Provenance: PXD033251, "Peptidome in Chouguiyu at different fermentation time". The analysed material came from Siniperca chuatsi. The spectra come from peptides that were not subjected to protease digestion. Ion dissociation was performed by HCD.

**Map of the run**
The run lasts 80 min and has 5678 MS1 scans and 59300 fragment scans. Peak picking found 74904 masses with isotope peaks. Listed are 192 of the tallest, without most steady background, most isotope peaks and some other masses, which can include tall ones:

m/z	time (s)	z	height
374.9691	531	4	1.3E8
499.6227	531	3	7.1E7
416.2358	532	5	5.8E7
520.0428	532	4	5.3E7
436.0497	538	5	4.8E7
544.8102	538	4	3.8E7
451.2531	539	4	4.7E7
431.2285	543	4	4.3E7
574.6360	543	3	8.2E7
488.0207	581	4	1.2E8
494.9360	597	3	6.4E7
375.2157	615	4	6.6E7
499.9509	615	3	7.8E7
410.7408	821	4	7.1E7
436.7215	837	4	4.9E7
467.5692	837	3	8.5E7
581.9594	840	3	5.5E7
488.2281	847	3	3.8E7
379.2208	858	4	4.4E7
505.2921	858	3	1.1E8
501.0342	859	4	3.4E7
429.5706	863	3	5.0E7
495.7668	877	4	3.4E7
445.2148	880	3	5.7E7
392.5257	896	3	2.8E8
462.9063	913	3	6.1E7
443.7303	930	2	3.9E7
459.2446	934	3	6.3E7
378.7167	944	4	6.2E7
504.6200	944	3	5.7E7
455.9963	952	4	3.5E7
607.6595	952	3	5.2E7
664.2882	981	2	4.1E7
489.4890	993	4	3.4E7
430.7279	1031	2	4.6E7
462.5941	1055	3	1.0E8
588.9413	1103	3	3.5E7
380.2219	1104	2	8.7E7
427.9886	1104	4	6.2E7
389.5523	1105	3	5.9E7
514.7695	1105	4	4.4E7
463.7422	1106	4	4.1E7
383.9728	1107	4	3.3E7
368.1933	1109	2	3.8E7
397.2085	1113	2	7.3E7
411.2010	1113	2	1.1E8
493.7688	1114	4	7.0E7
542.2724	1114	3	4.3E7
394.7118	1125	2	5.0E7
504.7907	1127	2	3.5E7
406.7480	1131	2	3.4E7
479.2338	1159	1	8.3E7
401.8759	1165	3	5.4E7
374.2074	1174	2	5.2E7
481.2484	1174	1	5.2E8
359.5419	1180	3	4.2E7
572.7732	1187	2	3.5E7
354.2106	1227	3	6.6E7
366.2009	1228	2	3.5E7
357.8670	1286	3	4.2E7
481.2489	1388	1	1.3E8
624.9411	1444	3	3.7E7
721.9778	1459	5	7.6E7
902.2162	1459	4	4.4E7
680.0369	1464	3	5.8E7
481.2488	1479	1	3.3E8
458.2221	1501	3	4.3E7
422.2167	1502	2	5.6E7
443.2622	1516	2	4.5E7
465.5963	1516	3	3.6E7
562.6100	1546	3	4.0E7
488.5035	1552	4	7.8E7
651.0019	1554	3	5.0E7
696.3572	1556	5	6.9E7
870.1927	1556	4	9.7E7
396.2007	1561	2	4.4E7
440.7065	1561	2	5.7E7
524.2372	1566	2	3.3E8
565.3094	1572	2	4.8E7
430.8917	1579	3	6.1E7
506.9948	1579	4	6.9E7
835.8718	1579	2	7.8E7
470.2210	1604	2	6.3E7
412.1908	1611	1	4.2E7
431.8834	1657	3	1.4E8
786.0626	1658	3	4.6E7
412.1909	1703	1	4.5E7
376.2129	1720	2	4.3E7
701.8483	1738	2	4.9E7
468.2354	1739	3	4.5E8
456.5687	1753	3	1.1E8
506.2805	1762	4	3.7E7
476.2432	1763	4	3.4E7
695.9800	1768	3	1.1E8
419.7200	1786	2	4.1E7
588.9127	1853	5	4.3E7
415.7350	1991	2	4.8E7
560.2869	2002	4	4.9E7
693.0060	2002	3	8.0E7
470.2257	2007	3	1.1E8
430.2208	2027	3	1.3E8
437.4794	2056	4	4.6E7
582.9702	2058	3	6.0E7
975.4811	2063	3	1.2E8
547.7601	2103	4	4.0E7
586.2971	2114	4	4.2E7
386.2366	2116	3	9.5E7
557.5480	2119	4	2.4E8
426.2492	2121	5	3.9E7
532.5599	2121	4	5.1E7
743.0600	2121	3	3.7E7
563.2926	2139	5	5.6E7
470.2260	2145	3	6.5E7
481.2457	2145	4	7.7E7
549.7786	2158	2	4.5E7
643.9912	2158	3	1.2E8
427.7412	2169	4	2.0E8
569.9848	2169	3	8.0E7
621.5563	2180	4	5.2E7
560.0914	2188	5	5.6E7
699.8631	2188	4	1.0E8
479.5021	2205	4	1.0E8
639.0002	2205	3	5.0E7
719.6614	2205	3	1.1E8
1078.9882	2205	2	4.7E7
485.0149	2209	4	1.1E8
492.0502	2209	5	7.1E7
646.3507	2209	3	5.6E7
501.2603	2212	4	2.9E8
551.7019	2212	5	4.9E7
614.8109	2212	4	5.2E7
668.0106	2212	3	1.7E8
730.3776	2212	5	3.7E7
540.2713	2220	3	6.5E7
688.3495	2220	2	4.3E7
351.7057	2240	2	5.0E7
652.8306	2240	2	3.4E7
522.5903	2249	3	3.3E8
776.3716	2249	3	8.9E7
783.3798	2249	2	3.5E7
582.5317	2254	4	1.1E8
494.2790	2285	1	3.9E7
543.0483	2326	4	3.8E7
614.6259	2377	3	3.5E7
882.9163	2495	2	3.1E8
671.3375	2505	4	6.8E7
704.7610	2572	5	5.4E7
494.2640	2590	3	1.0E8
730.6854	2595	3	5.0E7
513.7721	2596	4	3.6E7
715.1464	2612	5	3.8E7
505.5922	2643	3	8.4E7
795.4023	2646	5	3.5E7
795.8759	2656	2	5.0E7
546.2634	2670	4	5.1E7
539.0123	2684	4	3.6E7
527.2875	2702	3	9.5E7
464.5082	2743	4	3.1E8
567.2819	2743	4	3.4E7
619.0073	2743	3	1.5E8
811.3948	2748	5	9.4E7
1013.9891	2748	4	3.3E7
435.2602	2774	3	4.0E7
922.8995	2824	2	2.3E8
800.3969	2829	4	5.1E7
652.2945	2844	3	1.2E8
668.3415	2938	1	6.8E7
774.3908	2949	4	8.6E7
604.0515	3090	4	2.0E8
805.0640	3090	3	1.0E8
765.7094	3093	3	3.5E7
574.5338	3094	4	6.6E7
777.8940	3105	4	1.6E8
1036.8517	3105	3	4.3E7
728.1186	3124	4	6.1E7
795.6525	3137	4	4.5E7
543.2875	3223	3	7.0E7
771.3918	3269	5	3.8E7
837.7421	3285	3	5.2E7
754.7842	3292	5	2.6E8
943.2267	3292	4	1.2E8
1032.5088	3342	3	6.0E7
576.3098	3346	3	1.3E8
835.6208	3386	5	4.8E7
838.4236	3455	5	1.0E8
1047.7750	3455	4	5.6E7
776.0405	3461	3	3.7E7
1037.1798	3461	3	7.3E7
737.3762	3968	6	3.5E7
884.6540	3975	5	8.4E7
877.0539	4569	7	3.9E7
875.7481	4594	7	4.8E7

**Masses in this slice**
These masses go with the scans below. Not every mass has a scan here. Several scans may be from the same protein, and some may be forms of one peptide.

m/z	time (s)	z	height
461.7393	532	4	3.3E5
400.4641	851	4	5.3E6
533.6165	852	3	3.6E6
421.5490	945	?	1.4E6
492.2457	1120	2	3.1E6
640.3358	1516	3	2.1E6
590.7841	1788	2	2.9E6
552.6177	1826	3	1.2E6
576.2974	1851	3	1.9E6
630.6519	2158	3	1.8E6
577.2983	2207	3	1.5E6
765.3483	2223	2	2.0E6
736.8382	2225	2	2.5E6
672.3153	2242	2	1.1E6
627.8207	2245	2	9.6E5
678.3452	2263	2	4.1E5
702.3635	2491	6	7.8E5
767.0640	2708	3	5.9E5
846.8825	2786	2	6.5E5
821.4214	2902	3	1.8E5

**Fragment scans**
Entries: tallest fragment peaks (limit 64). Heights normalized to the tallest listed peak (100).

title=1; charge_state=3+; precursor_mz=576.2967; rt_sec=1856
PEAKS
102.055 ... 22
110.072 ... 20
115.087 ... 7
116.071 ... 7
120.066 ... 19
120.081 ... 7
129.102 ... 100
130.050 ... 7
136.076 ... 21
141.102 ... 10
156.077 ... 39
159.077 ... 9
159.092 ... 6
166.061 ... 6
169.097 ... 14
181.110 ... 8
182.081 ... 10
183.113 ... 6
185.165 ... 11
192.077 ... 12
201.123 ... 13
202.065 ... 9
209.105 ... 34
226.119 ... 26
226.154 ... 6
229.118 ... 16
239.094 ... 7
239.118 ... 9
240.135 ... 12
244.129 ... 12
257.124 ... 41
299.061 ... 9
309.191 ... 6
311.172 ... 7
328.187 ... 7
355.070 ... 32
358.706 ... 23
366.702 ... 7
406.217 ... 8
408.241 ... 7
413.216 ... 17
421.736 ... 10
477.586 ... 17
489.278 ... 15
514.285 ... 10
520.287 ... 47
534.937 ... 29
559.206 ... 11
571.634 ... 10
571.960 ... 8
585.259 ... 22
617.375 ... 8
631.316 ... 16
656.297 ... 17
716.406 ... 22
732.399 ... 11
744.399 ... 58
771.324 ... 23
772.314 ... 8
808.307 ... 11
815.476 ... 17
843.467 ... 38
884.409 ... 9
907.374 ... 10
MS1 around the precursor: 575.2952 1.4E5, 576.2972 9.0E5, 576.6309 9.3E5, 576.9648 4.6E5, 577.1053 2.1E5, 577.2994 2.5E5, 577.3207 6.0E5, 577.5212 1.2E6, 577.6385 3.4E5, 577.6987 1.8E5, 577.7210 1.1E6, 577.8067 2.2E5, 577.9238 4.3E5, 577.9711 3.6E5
Ranked matches: {"ASGRTTGIVLDAGDGVTH": "very high"}
Fragment annotation: 110.072 is immonium H; 156.077 is y1; 159.077 is b2; 257.124 is y2; 328.187 is internal-VLD; 413.216 is y4; 585.259 is y6; 631.316 is b7; 656.297 is y7; 716.406 is a8; 744.399 is b8; 771.324 is y8; 815.476 is a9; 843.467 is b9; 884.409 is y9

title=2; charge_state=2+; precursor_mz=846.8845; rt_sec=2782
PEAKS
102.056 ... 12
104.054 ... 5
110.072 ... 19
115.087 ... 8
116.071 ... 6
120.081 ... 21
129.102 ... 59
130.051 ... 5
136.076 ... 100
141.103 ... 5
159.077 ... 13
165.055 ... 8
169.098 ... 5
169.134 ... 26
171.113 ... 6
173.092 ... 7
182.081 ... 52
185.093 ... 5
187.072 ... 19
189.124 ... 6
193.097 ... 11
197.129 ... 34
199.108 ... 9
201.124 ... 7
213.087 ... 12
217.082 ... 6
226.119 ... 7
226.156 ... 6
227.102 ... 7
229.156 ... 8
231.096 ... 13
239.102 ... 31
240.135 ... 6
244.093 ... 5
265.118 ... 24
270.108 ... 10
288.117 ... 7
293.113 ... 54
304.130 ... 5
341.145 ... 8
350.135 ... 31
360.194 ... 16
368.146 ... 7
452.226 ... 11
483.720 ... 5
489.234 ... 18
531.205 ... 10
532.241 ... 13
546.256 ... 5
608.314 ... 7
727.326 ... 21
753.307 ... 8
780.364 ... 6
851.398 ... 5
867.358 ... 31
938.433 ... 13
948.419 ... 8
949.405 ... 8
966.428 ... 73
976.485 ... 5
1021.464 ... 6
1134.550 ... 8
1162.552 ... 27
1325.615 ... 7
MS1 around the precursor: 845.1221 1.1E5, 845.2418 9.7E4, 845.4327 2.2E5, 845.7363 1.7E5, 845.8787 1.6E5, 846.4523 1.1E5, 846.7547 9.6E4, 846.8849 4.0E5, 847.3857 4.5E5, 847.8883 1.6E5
Ranked matches: {"DAGDGVTHNVPVYEGY": "very high"}
Fragment annotation: 102.056 is immonium E; 110.072 is immonium H; 136.076 is immonium Y; 159.077 is a2; 169.134 is internal-VP-CO; 182.081 is y1; 187.072 is b2; 197.129 is internal-VP; 201.124 is internal-VT; 239.102 is y2; 244.093 is b3; 265.118 is internal-YE-CO; 293.113 is internal-YE; 350.135 is y3-H2O; 360.194 is internal-PVY; 368.146 is y3; 452.226 is internal-VTHN; 483.720 is b10²⁺; 489.234 is internal-PVYE; 531.205 is y4; 532.241 is b11²⁺; 546.256 is internal-PVYEG; 727.326 is y6; 753.307 is b8; 780.364 is y15-H2O²⁺; 867.358 is b9; 938.433 is a10; 948.419 is b10-H2O; 949.405 is b10-NH3; 966.428 is b10; 1134.550 is a12; 1162.552 is b12; 1325.615 is b13

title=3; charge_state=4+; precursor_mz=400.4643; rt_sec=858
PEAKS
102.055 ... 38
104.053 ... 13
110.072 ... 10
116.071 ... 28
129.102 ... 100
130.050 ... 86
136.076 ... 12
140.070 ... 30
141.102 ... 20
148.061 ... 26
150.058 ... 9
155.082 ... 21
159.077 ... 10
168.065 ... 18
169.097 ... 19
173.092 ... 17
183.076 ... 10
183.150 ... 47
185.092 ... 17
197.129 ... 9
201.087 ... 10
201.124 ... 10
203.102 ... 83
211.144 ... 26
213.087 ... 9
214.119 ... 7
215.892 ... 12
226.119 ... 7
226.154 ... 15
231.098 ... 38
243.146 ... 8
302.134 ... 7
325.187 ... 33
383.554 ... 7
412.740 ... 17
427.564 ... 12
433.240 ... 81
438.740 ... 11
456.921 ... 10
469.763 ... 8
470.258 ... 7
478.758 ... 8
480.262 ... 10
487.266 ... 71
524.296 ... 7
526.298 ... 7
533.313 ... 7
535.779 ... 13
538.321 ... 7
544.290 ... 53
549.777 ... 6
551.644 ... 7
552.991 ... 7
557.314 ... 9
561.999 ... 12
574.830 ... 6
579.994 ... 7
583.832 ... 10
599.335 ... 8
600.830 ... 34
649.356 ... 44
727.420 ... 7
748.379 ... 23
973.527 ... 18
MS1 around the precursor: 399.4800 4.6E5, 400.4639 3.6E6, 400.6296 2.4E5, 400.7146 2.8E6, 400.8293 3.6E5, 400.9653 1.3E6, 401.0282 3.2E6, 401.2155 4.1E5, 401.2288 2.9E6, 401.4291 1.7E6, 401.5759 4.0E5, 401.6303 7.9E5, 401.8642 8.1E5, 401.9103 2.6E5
Ranked matches: {"TEAPLNPKANREKM": "very high"}
Fragment annotation: 102.055 is immonium E; 104.053 is immonium M; 150.058 is y1; 203.102 is a2; 213.087 is b2-H2O; 231.098 is b2; 302.134 is b3; 325.187 is internal-PLN; 433.240 is y11³⁺; 438.740 is y7²⁺; 456.921 is y12³⁺; 478.758 is y8-NH3²⁺; 487.266 is y8²⁺; 535.779 is y9-NH3²⁺; 544.290 is y9²⁺; 600.830 is y10²⁺; 649.356 is y11²⁺; 748.379 is y6; 973.527 is y8

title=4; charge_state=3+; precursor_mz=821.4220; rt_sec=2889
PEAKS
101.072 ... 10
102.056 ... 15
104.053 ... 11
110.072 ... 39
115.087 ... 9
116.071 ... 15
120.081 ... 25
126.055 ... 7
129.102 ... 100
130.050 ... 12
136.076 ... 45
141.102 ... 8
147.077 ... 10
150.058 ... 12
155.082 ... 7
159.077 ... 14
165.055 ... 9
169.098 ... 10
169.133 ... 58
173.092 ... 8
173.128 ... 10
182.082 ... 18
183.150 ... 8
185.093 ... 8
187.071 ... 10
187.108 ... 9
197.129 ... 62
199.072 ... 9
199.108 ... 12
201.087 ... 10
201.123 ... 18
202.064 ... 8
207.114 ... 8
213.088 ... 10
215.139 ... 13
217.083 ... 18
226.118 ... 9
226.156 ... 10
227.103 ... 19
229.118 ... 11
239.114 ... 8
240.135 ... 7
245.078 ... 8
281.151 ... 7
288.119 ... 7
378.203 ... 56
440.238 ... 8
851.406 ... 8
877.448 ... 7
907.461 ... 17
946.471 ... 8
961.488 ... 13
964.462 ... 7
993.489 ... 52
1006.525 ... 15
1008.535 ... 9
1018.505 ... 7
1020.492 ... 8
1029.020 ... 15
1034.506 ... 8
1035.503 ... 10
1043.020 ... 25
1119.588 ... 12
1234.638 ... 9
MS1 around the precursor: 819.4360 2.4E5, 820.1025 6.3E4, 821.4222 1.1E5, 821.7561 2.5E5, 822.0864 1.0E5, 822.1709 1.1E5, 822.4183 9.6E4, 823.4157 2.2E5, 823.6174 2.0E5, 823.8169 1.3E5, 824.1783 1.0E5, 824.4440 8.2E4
Ranked matches: {"YASGRTTGIVLDAGDGVTHNVPVY": "high"}
Fragment annotation: 110.072 is immonium H; 136.076 is immonium Y; 182.082 is y1; 207.114 is a2; 281.151 is y2; 378.203 is y3; 907.461 is b9; 993.489 is b20²⁺; 1006.525 is b10; 1034.506 is b21-NH3²⁺; 1043.020 is b21²⁺; 1234.638 is b12

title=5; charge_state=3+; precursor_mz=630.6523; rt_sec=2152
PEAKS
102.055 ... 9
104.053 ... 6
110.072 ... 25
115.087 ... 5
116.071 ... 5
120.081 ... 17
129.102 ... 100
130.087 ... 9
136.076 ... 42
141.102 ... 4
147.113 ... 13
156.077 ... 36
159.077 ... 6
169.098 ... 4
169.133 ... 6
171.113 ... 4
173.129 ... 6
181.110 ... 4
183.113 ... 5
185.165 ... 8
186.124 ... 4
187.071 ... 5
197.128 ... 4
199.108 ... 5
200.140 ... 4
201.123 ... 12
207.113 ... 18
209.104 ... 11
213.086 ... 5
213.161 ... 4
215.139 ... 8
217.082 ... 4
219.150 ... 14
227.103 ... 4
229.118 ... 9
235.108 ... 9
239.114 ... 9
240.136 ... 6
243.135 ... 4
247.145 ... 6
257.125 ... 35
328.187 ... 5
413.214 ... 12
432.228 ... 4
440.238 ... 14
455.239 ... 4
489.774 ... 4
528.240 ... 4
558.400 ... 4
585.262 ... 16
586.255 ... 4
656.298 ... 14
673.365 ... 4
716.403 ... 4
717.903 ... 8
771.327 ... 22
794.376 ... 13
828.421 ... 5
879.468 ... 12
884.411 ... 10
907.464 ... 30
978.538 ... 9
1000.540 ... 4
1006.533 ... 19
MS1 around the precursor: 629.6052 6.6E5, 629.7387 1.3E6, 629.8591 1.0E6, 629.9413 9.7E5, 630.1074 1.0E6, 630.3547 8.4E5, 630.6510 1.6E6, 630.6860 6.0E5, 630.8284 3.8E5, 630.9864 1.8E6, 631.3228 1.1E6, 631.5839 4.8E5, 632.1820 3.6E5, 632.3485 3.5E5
Compared with scan 1, the neutral mass is about 163.07 Da heavier. The peaks in common include that scan's y1, y2, y4, y6, y7, y8 and y9. Shifted by that mass: scan 1's b7 to 794.376 (b8 here), b8 to 907.464 (b9 here), b9 to 1006.533 (b10 here).
Ranked matches: {"YASGRTTGIVLDAGDGVTH": "very high"}
Fragment annotation: 110.072 is immonium H; 136.076 is immonium Y; 156.077 is y1; 159.077 is internal-AS; 171.113 is internal-GI; 173.129 is internal-VT-CO; 183.113 is internal-VT-H2O; 185.165 is internal-IV-CO; 187.071 is internal-DA; 201.123 is internal-VT; 207.113 is y4²⁺; 213.161 is internal-IV; 229.118 is internal-LD; 235.108 is b2; 239.114 is y2-H2O; 257.125 is y2; 328.187 is internal-VLD; 413.214 is y4; 528.240 is y5; 585.262 is y6; 656.298 is y7; 771.327 is y8; 794.376 is b8; 828.421 is y17²⁺; 879.468 is a9; 884.411 is y9; 907.464 is b9; 978.538 is a10; 1006.533 is b10

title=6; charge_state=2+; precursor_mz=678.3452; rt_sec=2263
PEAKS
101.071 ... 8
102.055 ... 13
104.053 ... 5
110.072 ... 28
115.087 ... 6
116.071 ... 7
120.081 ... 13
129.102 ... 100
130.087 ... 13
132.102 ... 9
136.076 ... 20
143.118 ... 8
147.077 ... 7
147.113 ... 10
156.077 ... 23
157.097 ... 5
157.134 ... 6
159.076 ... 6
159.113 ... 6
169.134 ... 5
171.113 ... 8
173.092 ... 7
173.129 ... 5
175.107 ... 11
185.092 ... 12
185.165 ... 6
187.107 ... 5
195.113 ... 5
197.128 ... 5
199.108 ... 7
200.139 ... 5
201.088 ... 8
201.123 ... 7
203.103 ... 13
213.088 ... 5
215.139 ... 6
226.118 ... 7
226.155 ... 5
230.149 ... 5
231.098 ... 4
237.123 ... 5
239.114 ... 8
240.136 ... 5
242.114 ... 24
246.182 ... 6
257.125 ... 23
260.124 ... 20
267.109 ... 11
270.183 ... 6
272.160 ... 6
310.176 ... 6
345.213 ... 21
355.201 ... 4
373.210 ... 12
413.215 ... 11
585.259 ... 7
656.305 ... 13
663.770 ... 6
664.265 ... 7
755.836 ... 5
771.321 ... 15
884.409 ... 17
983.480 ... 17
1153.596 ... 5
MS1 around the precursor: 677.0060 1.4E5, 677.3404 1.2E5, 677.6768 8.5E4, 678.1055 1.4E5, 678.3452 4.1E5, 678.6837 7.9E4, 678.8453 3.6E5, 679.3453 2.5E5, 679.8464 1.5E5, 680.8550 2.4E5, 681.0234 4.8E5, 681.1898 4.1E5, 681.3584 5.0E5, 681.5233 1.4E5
Compared with scan 1, the neutral mass is about 371.19 Da lighter. Recurring here: that scan's y1, y2, y4, y6, y7, y8 and y9. Moved by the same mass: that scan's b7 to 260.124 (b3 here), b8 to 373.210 (b4 here).
Ranked matches: {"TTGIVLDAGDGVTH": "very high"}
Fragment annotation: 110.072 is immonium H; 156.077 is y1; 175.107 is a2; 185.092 is b2-H2O; 203.103 is b2; 239.114 is y2-H2O; 242.114 is b3-H2O; 257.125 is y2; 260.124 is b3; 270.183 is internal-GIV; 272.160 is internal-TGI; 345.213 is a4; 355.201 is b4-H2O; 373.210 is b4; 413.215 is y4; 585.259 is y6; 656.305 is y7; 771.321 is y8; 884.409 is y9; 983.480 is y10; 1153.596 is y12

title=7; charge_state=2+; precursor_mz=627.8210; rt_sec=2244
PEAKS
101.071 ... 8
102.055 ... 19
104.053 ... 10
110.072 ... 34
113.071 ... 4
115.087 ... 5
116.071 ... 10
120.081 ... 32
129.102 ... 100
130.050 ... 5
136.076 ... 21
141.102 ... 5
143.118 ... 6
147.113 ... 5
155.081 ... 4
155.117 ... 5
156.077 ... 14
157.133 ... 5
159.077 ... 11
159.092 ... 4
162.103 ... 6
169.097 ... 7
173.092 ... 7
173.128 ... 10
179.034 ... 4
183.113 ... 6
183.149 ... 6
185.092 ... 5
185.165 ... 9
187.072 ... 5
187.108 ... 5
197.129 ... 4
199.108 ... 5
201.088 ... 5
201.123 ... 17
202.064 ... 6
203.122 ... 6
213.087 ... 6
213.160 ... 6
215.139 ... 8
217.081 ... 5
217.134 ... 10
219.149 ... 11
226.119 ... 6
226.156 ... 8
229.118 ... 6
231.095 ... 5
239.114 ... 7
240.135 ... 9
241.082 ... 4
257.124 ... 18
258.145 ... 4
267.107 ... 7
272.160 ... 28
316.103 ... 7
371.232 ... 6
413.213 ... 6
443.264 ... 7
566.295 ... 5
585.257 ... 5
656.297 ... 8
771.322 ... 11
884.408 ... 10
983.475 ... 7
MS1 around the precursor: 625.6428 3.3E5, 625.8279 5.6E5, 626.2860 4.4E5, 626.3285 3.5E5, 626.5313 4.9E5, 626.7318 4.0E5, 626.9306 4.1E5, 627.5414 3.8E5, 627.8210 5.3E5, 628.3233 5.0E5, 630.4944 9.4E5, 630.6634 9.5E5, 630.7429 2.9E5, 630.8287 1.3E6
Relative to scan 6, the neutral mass is about 101.05 Da lighter. The peaks in common include scan 6's y1, y2, y4, y6, y7, y8, y9 and y10. Moved by the same mass: scan 6's b3 to 159.077 (b2 here), b4 to 272.160 (b3 here).
Ranked matches: {"TGIVLDAGDGVTH": "very high"}
Fragment annotation: 110.072 is immonium H; 156.077 is y1; 159.077 is b2; 239.114 is y2-H2O; 240.135 is internal-GVT-H2O; 257.124 is y2; 258.145 is internal-GVT; 272.160 is b3; 371.232 is b4; 413.213 is y4; 585.257 is y6; 656.297 is y7; 771.322 is y8; 884.408 is y9; 983.475 is y10

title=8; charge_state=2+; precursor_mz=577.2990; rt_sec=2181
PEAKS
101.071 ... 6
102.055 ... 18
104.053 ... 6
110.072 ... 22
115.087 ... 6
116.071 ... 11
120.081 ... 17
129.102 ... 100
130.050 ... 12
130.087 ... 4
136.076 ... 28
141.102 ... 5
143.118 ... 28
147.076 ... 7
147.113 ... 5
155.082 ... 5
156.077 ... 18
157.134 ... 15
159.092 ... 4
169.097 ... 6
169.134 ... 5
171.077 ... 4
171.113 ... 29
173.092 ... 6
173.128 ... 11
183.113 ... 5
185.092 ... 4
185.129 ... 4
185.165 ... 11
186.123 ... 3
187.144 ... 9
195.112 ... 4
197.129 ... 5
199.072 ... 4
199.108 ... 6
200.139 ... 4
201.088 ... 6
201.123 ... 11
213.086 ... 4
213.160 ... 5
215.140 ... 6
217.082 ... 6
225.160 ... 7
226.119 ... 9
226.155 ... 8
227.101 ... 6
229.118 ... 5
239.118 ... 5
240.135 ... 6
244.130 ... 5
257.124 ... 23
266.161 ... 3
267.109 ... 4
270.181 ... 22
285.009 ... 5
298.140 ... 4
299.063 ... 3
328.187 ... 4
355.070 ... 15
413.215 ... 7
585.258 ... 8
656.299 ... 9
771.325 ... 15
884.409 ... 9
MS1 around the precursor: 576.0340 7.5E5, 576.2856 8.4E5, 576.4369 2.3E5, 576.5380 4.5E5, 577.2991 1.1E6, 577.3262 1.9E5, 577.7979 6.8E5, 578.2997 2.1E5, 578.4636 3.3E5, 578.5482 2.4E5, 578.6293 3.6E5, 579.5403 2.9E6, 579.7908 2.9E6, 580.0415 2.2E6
Compared with scan 7, the neutral mass is about 101.04 Da lighter. Shared peaks include that scan's y1, y2, y4, y6, y7, y8 and y9. Moved by the same mass: scan 7's b3 to 171.113 (b2 here), b4 to 270.181 (b3 here).
Ranked matches: {"GIVLDAGDGVTH": "very high"}
Fragment annotation: 110.072 is immonium H; 143.118 is a2; 156.077 is y1; 171.113 is b2; 257.124 is y2; 270.181 is b3; 328.187 is internal-VLD; 413.215 is y4; 585.258 is y6; 656.299 is y7; 771.325 is y8; 884.409 is y9

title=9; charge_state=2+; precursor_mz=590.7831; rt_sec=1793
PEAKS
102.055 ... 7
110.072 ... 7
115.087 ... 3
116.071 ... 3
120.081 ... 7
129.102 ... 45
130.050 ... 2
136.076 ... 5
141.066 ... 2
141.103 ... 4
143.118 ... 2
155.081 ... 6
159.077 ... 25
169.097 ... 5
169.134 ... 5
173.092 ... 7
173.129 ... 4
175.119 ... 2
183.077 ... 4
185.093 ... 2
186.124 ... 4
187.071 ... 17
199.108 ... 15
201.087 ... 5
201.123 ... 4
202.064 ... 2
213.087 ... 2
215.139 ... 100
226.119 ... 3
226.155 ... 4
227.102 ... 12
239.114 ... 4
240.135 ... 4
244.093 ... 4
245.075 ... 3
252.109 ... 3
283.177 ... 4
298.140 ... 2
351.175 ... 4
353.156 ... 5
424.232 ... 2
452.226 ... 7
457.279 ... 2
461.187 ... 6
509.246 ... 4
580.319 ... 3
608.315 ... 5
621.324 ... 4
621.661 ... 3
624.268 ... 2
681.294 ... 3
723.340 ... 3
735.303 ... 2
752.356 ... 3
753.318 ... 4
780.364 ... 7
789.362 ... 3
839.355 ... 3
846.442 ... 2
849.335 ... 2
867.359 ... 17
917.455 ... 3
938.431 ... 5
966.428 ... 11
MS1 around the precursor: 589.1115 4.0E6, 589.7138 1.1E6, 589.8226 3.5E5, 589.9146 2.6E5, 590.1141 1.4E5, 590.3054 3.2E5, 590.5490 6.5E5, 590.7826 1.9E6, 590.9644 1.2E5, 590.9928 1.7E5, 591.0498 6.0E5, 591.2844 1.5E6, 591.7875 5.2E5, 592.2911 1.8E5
Compared with scan 2, this peptide measures about 512.20 Da lighter. Shared peaks include that scan's b2, b3, b8, b9 and b10.
Ranked matches: {"DAGDGVTHNVPV": "high"}
Fragment annotation: 110.072 is immonium H; 159.077 is a2; 173.129 is internal-VT-CO; 187.071 is b2; 201.123 is internal-VT; 215.139 is y2; 239.114 is internal-TH; 244.093 is b3; 252.109 is internal-HN; 353.156 is internal-THN; 452.226 is internal-VTHN; 735.303 is b8-H2O; 753.318 is b8; 867.359 is b9; 938.431 is a10; 966.428 is b10

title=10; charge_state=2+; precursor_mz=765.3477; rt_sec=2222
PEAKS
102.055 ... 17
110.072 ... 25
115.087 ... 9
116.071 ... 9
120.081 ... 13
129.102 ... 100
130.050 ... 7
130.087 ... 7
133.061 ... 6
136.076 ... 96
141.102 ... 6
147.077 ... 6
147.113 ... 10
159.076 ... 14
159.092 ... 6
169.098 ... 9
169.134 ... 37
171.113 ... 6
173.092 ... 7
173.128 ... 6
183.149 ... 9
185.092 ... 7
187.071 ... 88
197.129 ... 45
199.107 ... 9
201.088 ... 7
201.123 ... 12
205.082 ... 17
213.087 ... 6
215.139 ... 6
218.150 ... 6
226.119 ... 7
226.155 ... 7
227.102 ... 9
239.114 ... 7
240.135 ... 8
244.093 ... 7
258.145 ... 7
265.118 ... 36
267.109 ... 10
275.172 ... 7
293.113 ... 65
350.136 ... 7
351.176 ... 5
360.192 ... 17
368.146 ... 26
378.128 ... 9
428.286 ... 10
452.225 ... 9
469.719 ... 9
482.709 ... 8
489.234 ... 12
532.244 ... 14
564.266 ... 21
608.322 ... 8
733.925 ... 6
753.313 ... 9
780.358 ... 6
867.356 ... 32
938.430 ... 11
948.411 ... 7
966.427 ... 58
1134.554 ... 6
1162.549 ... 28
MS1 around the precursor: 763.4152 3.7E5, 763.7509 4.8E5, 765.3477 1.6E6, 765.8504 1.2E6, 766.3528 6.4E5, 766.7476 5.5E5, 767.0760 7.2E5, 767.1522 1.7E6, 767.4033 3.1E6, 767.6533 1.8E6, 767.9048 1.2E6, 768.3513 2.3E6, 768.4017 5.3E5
Against scan 2, the neutral mass is about 163.07 Da lighter. The peaks in common include that scan's b2, b3, b8, b9, b10, b11²⁺ and b12. Shifted by that mass: scan 2's y6 to 564.266 (y5 here).
Ranked matches: {"DAGDGVTHNVPVYEG": "very high"}
Fragment annotation: 102.055 is immonium E; 110.072 is immonium H; 136.076 is immonium Y; 159.076 is a2; 169.134 is internal-VP-CO; 173.128 is internal-VT-CO; 187.071 is b2; 197.129 is internal-VP; 201.123 is internal-VT; 205.082 is y2; 239.114 is internal-TH; 240.135 is internal-GVT-H2O; 244.093 is b3; 258.145 is internal-GVT; 265.118 is internal-YE-CO; 293.113 is internal-YE; 350.136 is y3-H2O; 351.176 is internal-HNV; 360.192 is internal-PVY; 368.146 is y3; 452.225 is internal-VTHN; 489.234 is internal-PVYE; 532.244 is b11²⁺; 564.266 is y5; 753.313 is b8; 867.356 is b9; 938.430 is a10; 948.411 is b10-H2O; 966.427 is b10; 1134.554 is a12; 1162.549 is b12

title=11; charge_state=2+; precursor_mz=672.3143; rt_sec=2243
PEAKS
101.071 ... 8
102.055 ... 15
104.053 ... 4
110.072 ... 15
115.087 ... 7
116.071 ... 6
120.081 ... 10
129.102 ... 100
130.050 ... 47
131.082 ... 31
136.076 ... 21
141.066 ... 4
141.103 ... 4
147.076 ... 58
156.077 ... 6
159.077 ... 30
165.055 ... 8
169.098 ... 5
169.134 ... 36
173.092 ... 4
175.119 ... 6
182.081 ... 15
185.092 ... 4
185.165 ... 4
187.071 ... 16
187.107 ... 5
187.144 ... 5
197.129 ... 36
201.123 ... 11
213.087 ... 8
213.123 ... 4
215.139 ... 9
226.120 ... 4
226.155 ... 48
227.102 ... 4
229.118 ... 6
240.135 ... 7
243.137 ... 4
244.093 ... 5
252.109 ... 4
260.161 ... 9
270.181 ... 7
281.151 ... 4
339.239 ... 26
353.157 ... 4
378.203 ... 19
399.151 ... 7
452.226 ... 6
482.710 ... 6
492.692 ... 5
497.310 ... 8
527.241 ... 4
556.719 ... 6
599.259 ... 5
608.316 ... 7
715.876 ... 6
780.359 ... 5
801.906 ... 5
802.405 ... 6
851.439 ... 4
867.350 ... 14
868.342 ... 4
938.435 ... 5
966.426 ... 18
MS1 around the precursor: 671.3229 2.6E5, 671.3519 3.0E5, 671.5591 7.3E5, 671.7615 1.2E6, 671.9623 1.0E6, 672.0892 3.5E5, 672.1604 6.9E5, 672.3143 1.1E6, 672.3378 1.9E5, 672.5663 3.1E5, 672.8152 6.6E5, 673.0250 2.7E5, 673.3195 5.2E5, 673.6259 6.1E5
Relative to scan 9, the neutral mass is about 163.06 Da heavier. The peaks in common include scan 9's b2, b3 and b10. Moved by the same mass: that scan's y2 to 378.203 (y3 here).
Ranked matches: {"DAGDGVTHNVPVY": "high"}
Fragment annotation: 110.072 is immonium H; 136.076 is immonium Y; 159.077 is a2; 182.081 is y1; 187.071 is b2; 244.093 is b3; 281.151 is y2; 378.203 is y3; 938.435 is a10; 966.426 is b10

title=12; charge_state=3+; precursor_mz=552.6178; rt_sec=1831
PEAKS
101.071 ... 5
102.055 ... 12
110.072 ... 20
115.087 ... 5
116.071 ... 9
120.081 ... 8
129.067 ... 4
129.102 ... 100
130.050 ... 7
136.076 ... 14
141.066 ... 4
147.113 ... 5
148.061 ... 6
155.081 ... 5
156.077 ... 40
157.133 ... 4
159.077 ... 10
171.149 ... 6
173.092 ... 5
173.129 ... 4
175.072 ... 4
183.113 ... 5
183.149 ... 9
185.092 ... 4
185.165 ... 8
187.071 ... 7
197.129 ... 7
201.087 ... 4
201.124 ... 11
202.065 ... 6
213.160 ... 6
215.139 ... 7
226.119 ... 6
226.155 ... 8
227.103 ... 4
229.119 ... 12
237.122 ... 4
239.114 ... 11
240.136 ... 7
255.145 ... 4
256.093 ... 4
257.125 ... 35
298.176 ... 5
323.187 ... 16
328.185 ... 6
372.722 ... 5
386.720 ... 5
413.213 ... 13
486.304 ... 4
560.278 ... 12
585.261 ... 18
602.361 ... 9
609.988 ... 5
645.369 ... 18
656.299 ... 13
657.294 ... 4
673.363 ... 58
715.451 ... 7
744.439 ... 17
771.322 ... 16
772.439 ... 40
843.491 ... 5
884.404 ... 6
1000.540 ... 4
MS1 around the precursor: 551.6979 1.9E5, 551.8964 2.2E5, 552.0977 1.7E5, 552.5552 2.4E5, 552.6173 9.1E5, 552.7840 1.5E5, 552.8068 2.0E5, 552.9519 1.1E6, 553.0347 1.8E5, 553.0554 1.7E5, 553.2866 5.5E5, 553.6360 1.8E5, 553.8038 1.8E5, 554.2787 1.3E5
Against scan 1, the neutral mass is about 71.04 Da lighter. Recurring here: scan 1's y1, y2, y4, y6, y7, y8 and y9. Shifted by that mass: scan 1's b7 to 560.278 (b6 here), b8 to 673.363 (b7 here), b9 to 772.439 (b8 here).
Ranked matches: {"SGRTTGIVLDAGDGVTH": "very high"}
Fragment annotation: 110.072 is immonium H; 129.067 is y2²⁺; 141.066 is internal-TG-H2O; 156.077 is y1; 159.077 is internal-TG; 173.129 is internal-VT-CO; 183.113 is internal-VT-H2O; 185.165 is internal-IV-CO; 187.071 is internal-DA; 201.124 is internal-VT; 213.160 is internal-IV; 229.119 is internal-LD; 239.114 is y2-H2O; 257.125 is y2; 328.185 is b7-H2O²⁺; 386.720 is b8²⁺; 413.213 is y4; 560.278 is b6; 585.261 is y6; 645.369 is a7; 656.299 is y7; 673.363 is b7; 744.439 is a8; 771.322 is y8; 772.439 is b8; 884.404 is y9; 1000.540 is b10

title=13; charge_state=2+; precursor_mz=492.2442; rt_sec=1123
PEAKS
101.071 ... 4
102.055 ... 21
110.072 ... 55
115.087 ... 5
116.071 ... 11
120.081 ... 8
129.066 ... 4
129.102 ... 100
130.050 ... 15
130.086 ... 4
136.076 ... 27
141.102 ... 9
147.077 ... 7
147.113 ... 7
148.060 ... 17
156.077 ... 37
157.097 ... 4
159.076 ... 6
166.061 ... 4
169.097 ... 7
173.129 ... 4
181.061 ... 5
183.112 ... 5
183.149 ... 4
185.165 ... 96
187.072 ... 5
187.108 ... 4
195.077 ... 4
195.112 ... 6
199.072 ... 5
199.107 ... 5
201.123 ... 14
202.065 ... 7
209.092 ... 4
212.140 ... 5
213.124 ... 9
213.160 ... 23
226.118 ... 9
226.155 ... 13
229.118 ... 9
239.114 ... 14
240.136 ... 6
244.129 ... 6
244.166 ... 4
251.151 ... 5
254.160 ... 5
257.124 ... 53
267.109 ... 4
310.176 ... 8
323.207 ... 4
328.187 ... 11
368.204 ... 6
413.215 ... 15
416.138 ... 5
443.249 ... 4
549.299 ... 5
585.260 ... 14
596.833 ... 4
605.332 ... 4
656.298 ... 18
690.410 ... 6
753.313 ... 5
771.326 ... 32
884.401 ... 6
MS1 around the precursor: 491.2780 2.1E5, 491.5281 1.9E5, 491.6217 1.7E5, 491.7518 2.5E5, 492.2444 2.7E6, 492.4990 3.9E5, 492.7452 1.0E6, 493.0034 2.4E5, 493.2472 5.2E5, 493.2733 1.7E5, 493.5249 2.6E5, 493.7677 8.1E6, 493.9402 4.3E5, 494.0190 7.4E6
Relative to scan 8, the neutral mass is about 170.11 Da lighter. The peaks in common include that scan's y1, y2, y4, y6, y7, y8 and y9.
Ranked matches: {"VLDAGDGVTH": "very high"}
Fragment annotation: 101.071 is internal-AG-CO; 110.072 is immonium H; 129.066 is internal-AG; 129.102 is internal-GV-CO; 156.077 is y1; 157.097 is internal-GV; 159.076 is internal-DA-CO; 173.129 is internal-VT-CO; 183.112 is internal-VT-H2O; 185.165 is a2; 187.072 is internal-DA; 201.123 is internal-VT; 213.160 is b2; 229.118 is internal-LD; 239.114 is y2-H2O; 257.124 is y2; 310.176 is b3-H2O; 328.187 is b3; 413.215 is y4; 585.260 is y6; 656.298 is y7; 753.313 is y8-H2O; 771.326 is y8; 884.401 is y9

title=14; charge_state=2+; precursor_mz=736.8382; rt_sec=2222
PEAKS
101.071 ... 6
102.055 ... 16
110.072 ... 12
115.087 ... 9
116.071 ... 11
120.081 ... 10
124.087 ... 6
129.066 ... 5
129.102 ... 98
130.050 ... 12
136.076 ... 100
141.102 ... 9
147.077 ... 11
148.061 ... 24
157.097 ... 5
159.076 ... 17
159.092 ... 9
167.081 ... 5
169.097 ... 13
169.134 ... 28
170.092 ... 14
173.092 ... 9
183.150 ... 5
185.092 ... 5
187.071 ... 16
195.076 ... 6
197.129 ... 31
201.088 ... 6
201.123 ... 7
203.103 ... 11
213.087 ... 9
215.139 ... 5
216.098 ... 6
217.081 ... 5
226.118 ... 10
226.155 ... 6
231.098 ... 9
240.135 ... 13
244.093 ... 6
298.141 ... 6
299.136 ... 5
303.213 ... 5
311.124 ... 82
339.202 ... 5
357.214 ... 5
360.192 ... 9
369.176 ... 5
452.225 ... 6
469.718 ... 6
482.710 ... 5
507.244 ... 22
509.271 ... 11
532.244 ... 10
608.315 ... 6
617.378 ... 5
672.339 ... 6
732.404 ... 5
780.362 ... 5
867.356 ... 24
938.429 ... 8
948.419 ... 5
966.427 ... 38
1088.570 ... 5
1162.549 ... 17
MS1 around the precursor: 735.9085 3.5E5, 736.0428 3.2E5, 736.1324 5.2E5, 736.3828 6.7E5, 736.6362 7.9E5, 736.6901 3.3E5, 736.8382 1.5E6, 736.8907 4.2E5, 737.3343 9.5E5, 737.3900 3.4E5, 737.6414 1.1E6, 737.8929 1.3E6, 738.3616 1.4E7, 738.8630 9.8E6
Relative to scan 10, this peptide measures about 57.02 Da lighter. Shared peaks include scan 10's b2, b3, b9, b10, b11²⁺ and b12. Shifted by that mass: that scan's y2 to 148.061 (y1 here), y3 to 311.124 (y2 here), y5 to 507.244 (y4 here).
Ranked matches: {"DAGDGVTHNVPVYE": "very high"}
Fragment annotation: 101.071 is internal-AG-CO; 102.055 is immonium E; 110.072 is immonium H; 129.066 is internal-AG; 129.102 is internal-GV-CO; 130.050 is y1-H2O; 136.076 is immonium Y; 148.061 is y1; 157.097 is internal-GV; 159.076 is a2; 169.134 is internal-VP-CO; 187.071 is b2; 197.129 is internal-VP; 201.123 is internal-VT; 216.098 is a3; 244.093 is b3; 311.124 is y2; 360.192 is internal-PVY; 452.225 is internal-VTHN; 507.244 is y4; 532.244 is b11²⁺; 867.356 is b9; 938.429 is a10; 948.419 is b10-H2O; 966.427 is b10; 1162.549 is b12

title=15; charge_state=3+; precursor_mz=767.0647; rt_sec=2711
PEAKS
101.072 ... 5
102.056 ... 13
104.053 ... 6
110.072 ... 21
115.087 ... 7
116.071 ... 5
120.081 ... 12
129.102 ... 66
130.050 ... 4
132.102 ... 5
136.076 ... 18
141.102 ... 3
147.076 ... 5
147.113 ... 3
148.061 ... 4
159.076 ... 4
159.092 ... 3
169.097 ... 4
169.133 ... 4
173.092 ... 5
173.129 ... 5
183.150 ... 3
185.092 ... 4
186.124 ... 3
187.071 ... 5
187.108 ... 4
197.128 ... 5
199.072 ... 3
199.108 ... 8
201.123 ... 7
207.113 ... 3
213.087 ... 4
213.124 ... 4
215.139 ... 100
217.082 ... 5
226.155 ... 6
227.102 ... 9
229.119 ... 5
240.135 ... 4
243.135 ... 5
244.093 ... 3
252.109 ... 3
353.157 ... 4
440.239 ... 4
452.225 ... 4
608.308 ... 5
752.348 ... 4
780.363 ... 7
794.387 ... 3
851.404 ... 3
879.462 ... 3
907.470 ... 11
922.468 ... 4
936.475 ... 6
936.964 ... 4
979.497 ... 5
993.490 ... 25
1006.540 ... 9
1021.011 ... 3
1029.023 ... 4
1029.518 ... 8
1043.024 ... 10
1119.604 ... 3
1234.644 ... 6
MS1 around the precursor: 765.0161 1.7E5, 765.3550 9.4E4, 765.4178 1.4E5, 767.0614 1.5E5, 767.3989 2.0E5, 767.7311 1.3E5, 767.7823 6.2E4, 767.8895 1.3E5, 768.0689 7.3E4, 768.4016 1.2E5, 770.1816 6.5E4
Compared with scan 4, the neutral mass is about 163.07 Da lighter. The peaks in common include scan 4's b9, b10, b12, b20²⁺ and b21²⁺.
Ranked matches: {"YASGRTTGIVLDAGDGVTHNVPV": "high"}
Fragment annotation: 110.072 is immonium H; 136.076 is immonium Y; 159.076 is internal-AS; 173.129 is internal-VT-CO; 187.071 is internal-DA; 197.128 is y2-H2O; 201.123 is internal-VT; 207.113 is a2; 215.139 is y2; 229.119 is internal-LD; 244.093 is internal-DAG; 252.109 is internal-HN; 353.157 is internal-THN; 452.225 is internal-VTHN; 794.387 is b8; 907.470 is b9; 936.475 is b19²⁺; 993.490 is b20²⁺; 1006.540 is b10; 1043.024 is b21²⁺; 1119.604 is b11; 1234.644 is b12

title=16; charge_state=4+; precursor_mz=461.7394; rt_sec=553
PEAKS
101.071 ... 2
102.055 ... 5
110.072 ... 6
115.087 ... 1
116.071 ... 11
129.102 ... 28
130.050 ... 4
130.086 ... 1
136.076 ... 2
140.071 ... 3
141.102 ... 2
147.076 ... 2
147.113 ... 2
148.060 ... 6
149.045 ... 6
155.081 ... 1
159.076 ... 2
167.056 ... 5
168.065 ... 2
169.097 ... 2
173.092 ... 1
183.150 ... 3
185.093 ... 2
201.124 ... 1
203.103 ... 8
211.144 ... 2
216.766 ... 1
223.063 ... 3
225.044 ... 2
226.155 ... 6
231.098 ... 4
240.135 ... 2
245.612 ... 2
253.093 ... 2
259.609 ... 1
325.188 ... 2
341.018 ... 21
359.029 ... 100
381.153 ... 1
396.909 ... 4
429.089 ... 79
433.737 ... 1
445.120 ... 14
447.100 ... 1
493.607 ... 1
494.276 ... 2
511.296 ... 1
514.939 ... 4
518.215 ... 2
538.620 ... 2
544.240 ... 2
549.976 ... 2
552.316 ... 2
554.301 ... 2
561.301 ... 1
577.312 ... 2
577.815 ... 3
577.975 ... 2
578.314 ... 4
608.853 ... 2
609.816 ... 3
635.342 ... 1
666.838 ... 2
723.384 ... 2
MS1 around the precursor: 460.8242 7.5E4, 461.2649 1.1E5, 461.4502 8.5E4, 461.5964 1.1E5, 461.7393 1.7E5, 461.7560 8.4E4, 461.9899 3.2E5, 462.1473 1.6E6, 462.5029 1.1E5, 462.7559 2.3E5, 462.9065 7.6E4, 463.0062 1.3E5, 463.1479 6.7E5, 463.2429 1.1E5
Relative to scan 3, this peptide measures about 245.10 Da heavier. Shared peaks include that scan's b2. Moved by the same mass, divided by the ion's charge: scan 3's y8²⁺ to 609.816 (y10²⁺ here), y9²⁺ to 666.838 (y11²⁺ here), y10²⁺ to 723.384 (y12²⁺ here), y11³⁺ to 514.939 (y13³⁺ here), y12³⁺ to 538.620 (y14³⁺ here).
Ranked matches: {"TEAPLNPKANREKM(+15.99)TQ": "high"}
Fragment annotation: 101.071 is immonium Q; 102.055 is immonium E; 130.050 is y1-NH3; 147.076 is y1; 203.103 is a2; 231.098 is b2; 514.939 is y13³⁺; 538.620 is y14³⁺; 577.815 is y10-CH4SO²⁺; 609.816 is y10²⁺; 666.838 is y11²⁺; 723.384 is y12²⁺

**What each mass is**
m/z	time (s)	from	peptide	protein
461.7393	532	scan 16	TEAPLNPKANREKM(+15.99)TQ	Skeletal muscle alpha-actin (Q6TKP3)
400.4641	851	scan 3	TEAPLNPKANREKM	Skeletal muscle alpha-actin (Q6TKP3)
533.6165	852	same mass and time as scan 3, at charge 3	TEAPLNPKANREKM	Skeletal muscle alpha-actin (Q6TKP3)
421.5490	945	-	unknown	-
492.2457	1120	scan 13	VLDAGDGVTH	Skeletal muscle alpha-actin (Q6TKP3)
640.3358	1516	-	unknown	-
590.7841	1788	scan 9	DAGDGVTHNVPV	Skeletal muscle alpha-actin (Q6TKP3)
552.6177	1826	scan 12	SGRTTGIVLDAGDGVTH	Skeletal muscle alpha-actin (Q6TKP3)
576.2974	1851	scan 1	ASGRTTGIVLDAGDGVTH	Skeletal muscle alpha-actin (Q6TKP3)
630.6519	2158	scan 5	YASGRTTGIVLDAGDGVTH	Skeletal muscle alpha-actin (Q6TKP3)
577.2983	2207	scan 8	GIVLDAGDGVTH	Skeletal muscle alpha-actin (Q6TKP3)
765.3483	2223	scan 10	DAGDGVTHNVPVYEG	Skeletal muscle alpha-actin (Q6TKP3)
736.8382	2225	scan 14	DAGDGVTHNVPVYE	Skeletal muscle alpha-actin (Q6TKP3)
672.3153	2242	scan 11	DAGDGVTHNVPVY	Skeletal muscle alpha-actin (Q6TKP3)
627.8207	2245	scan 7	TGIVLDAGDGVTH	Skeletal muscle alpha-actin (Q6TKP3)
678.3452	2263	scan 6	TTGIVLDAGDGVTH	Skeletal muscle alpha-actin (Q6TKP3)
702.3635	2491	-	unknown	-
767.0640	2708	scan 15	YASGRTTGIVLDAGDGVTHNVPV	Skeletal muscle alpha-actin (Q6TKP3)
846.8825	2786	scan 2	DAGDGVTHNVPVYEGY	Skeletal muscle alpha-actin (Q6TKP3)
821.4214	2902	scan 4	YASGRTTGIVLDAGDGVTHNVPVY	Skeletal muscle alpha-actin (Q6TKP3)

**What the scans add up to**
- Scans 1, 2, 3, 4, 5, 6, 7, 8, 9, 10, 11, 12, 13, 14, 15 and 16: 16 peptides of Skeletal muscle alpha-actin (Q6TKP3, Siniperca chuatsi). These scans cover residues 108-123 and 145-171 of its 377 residues.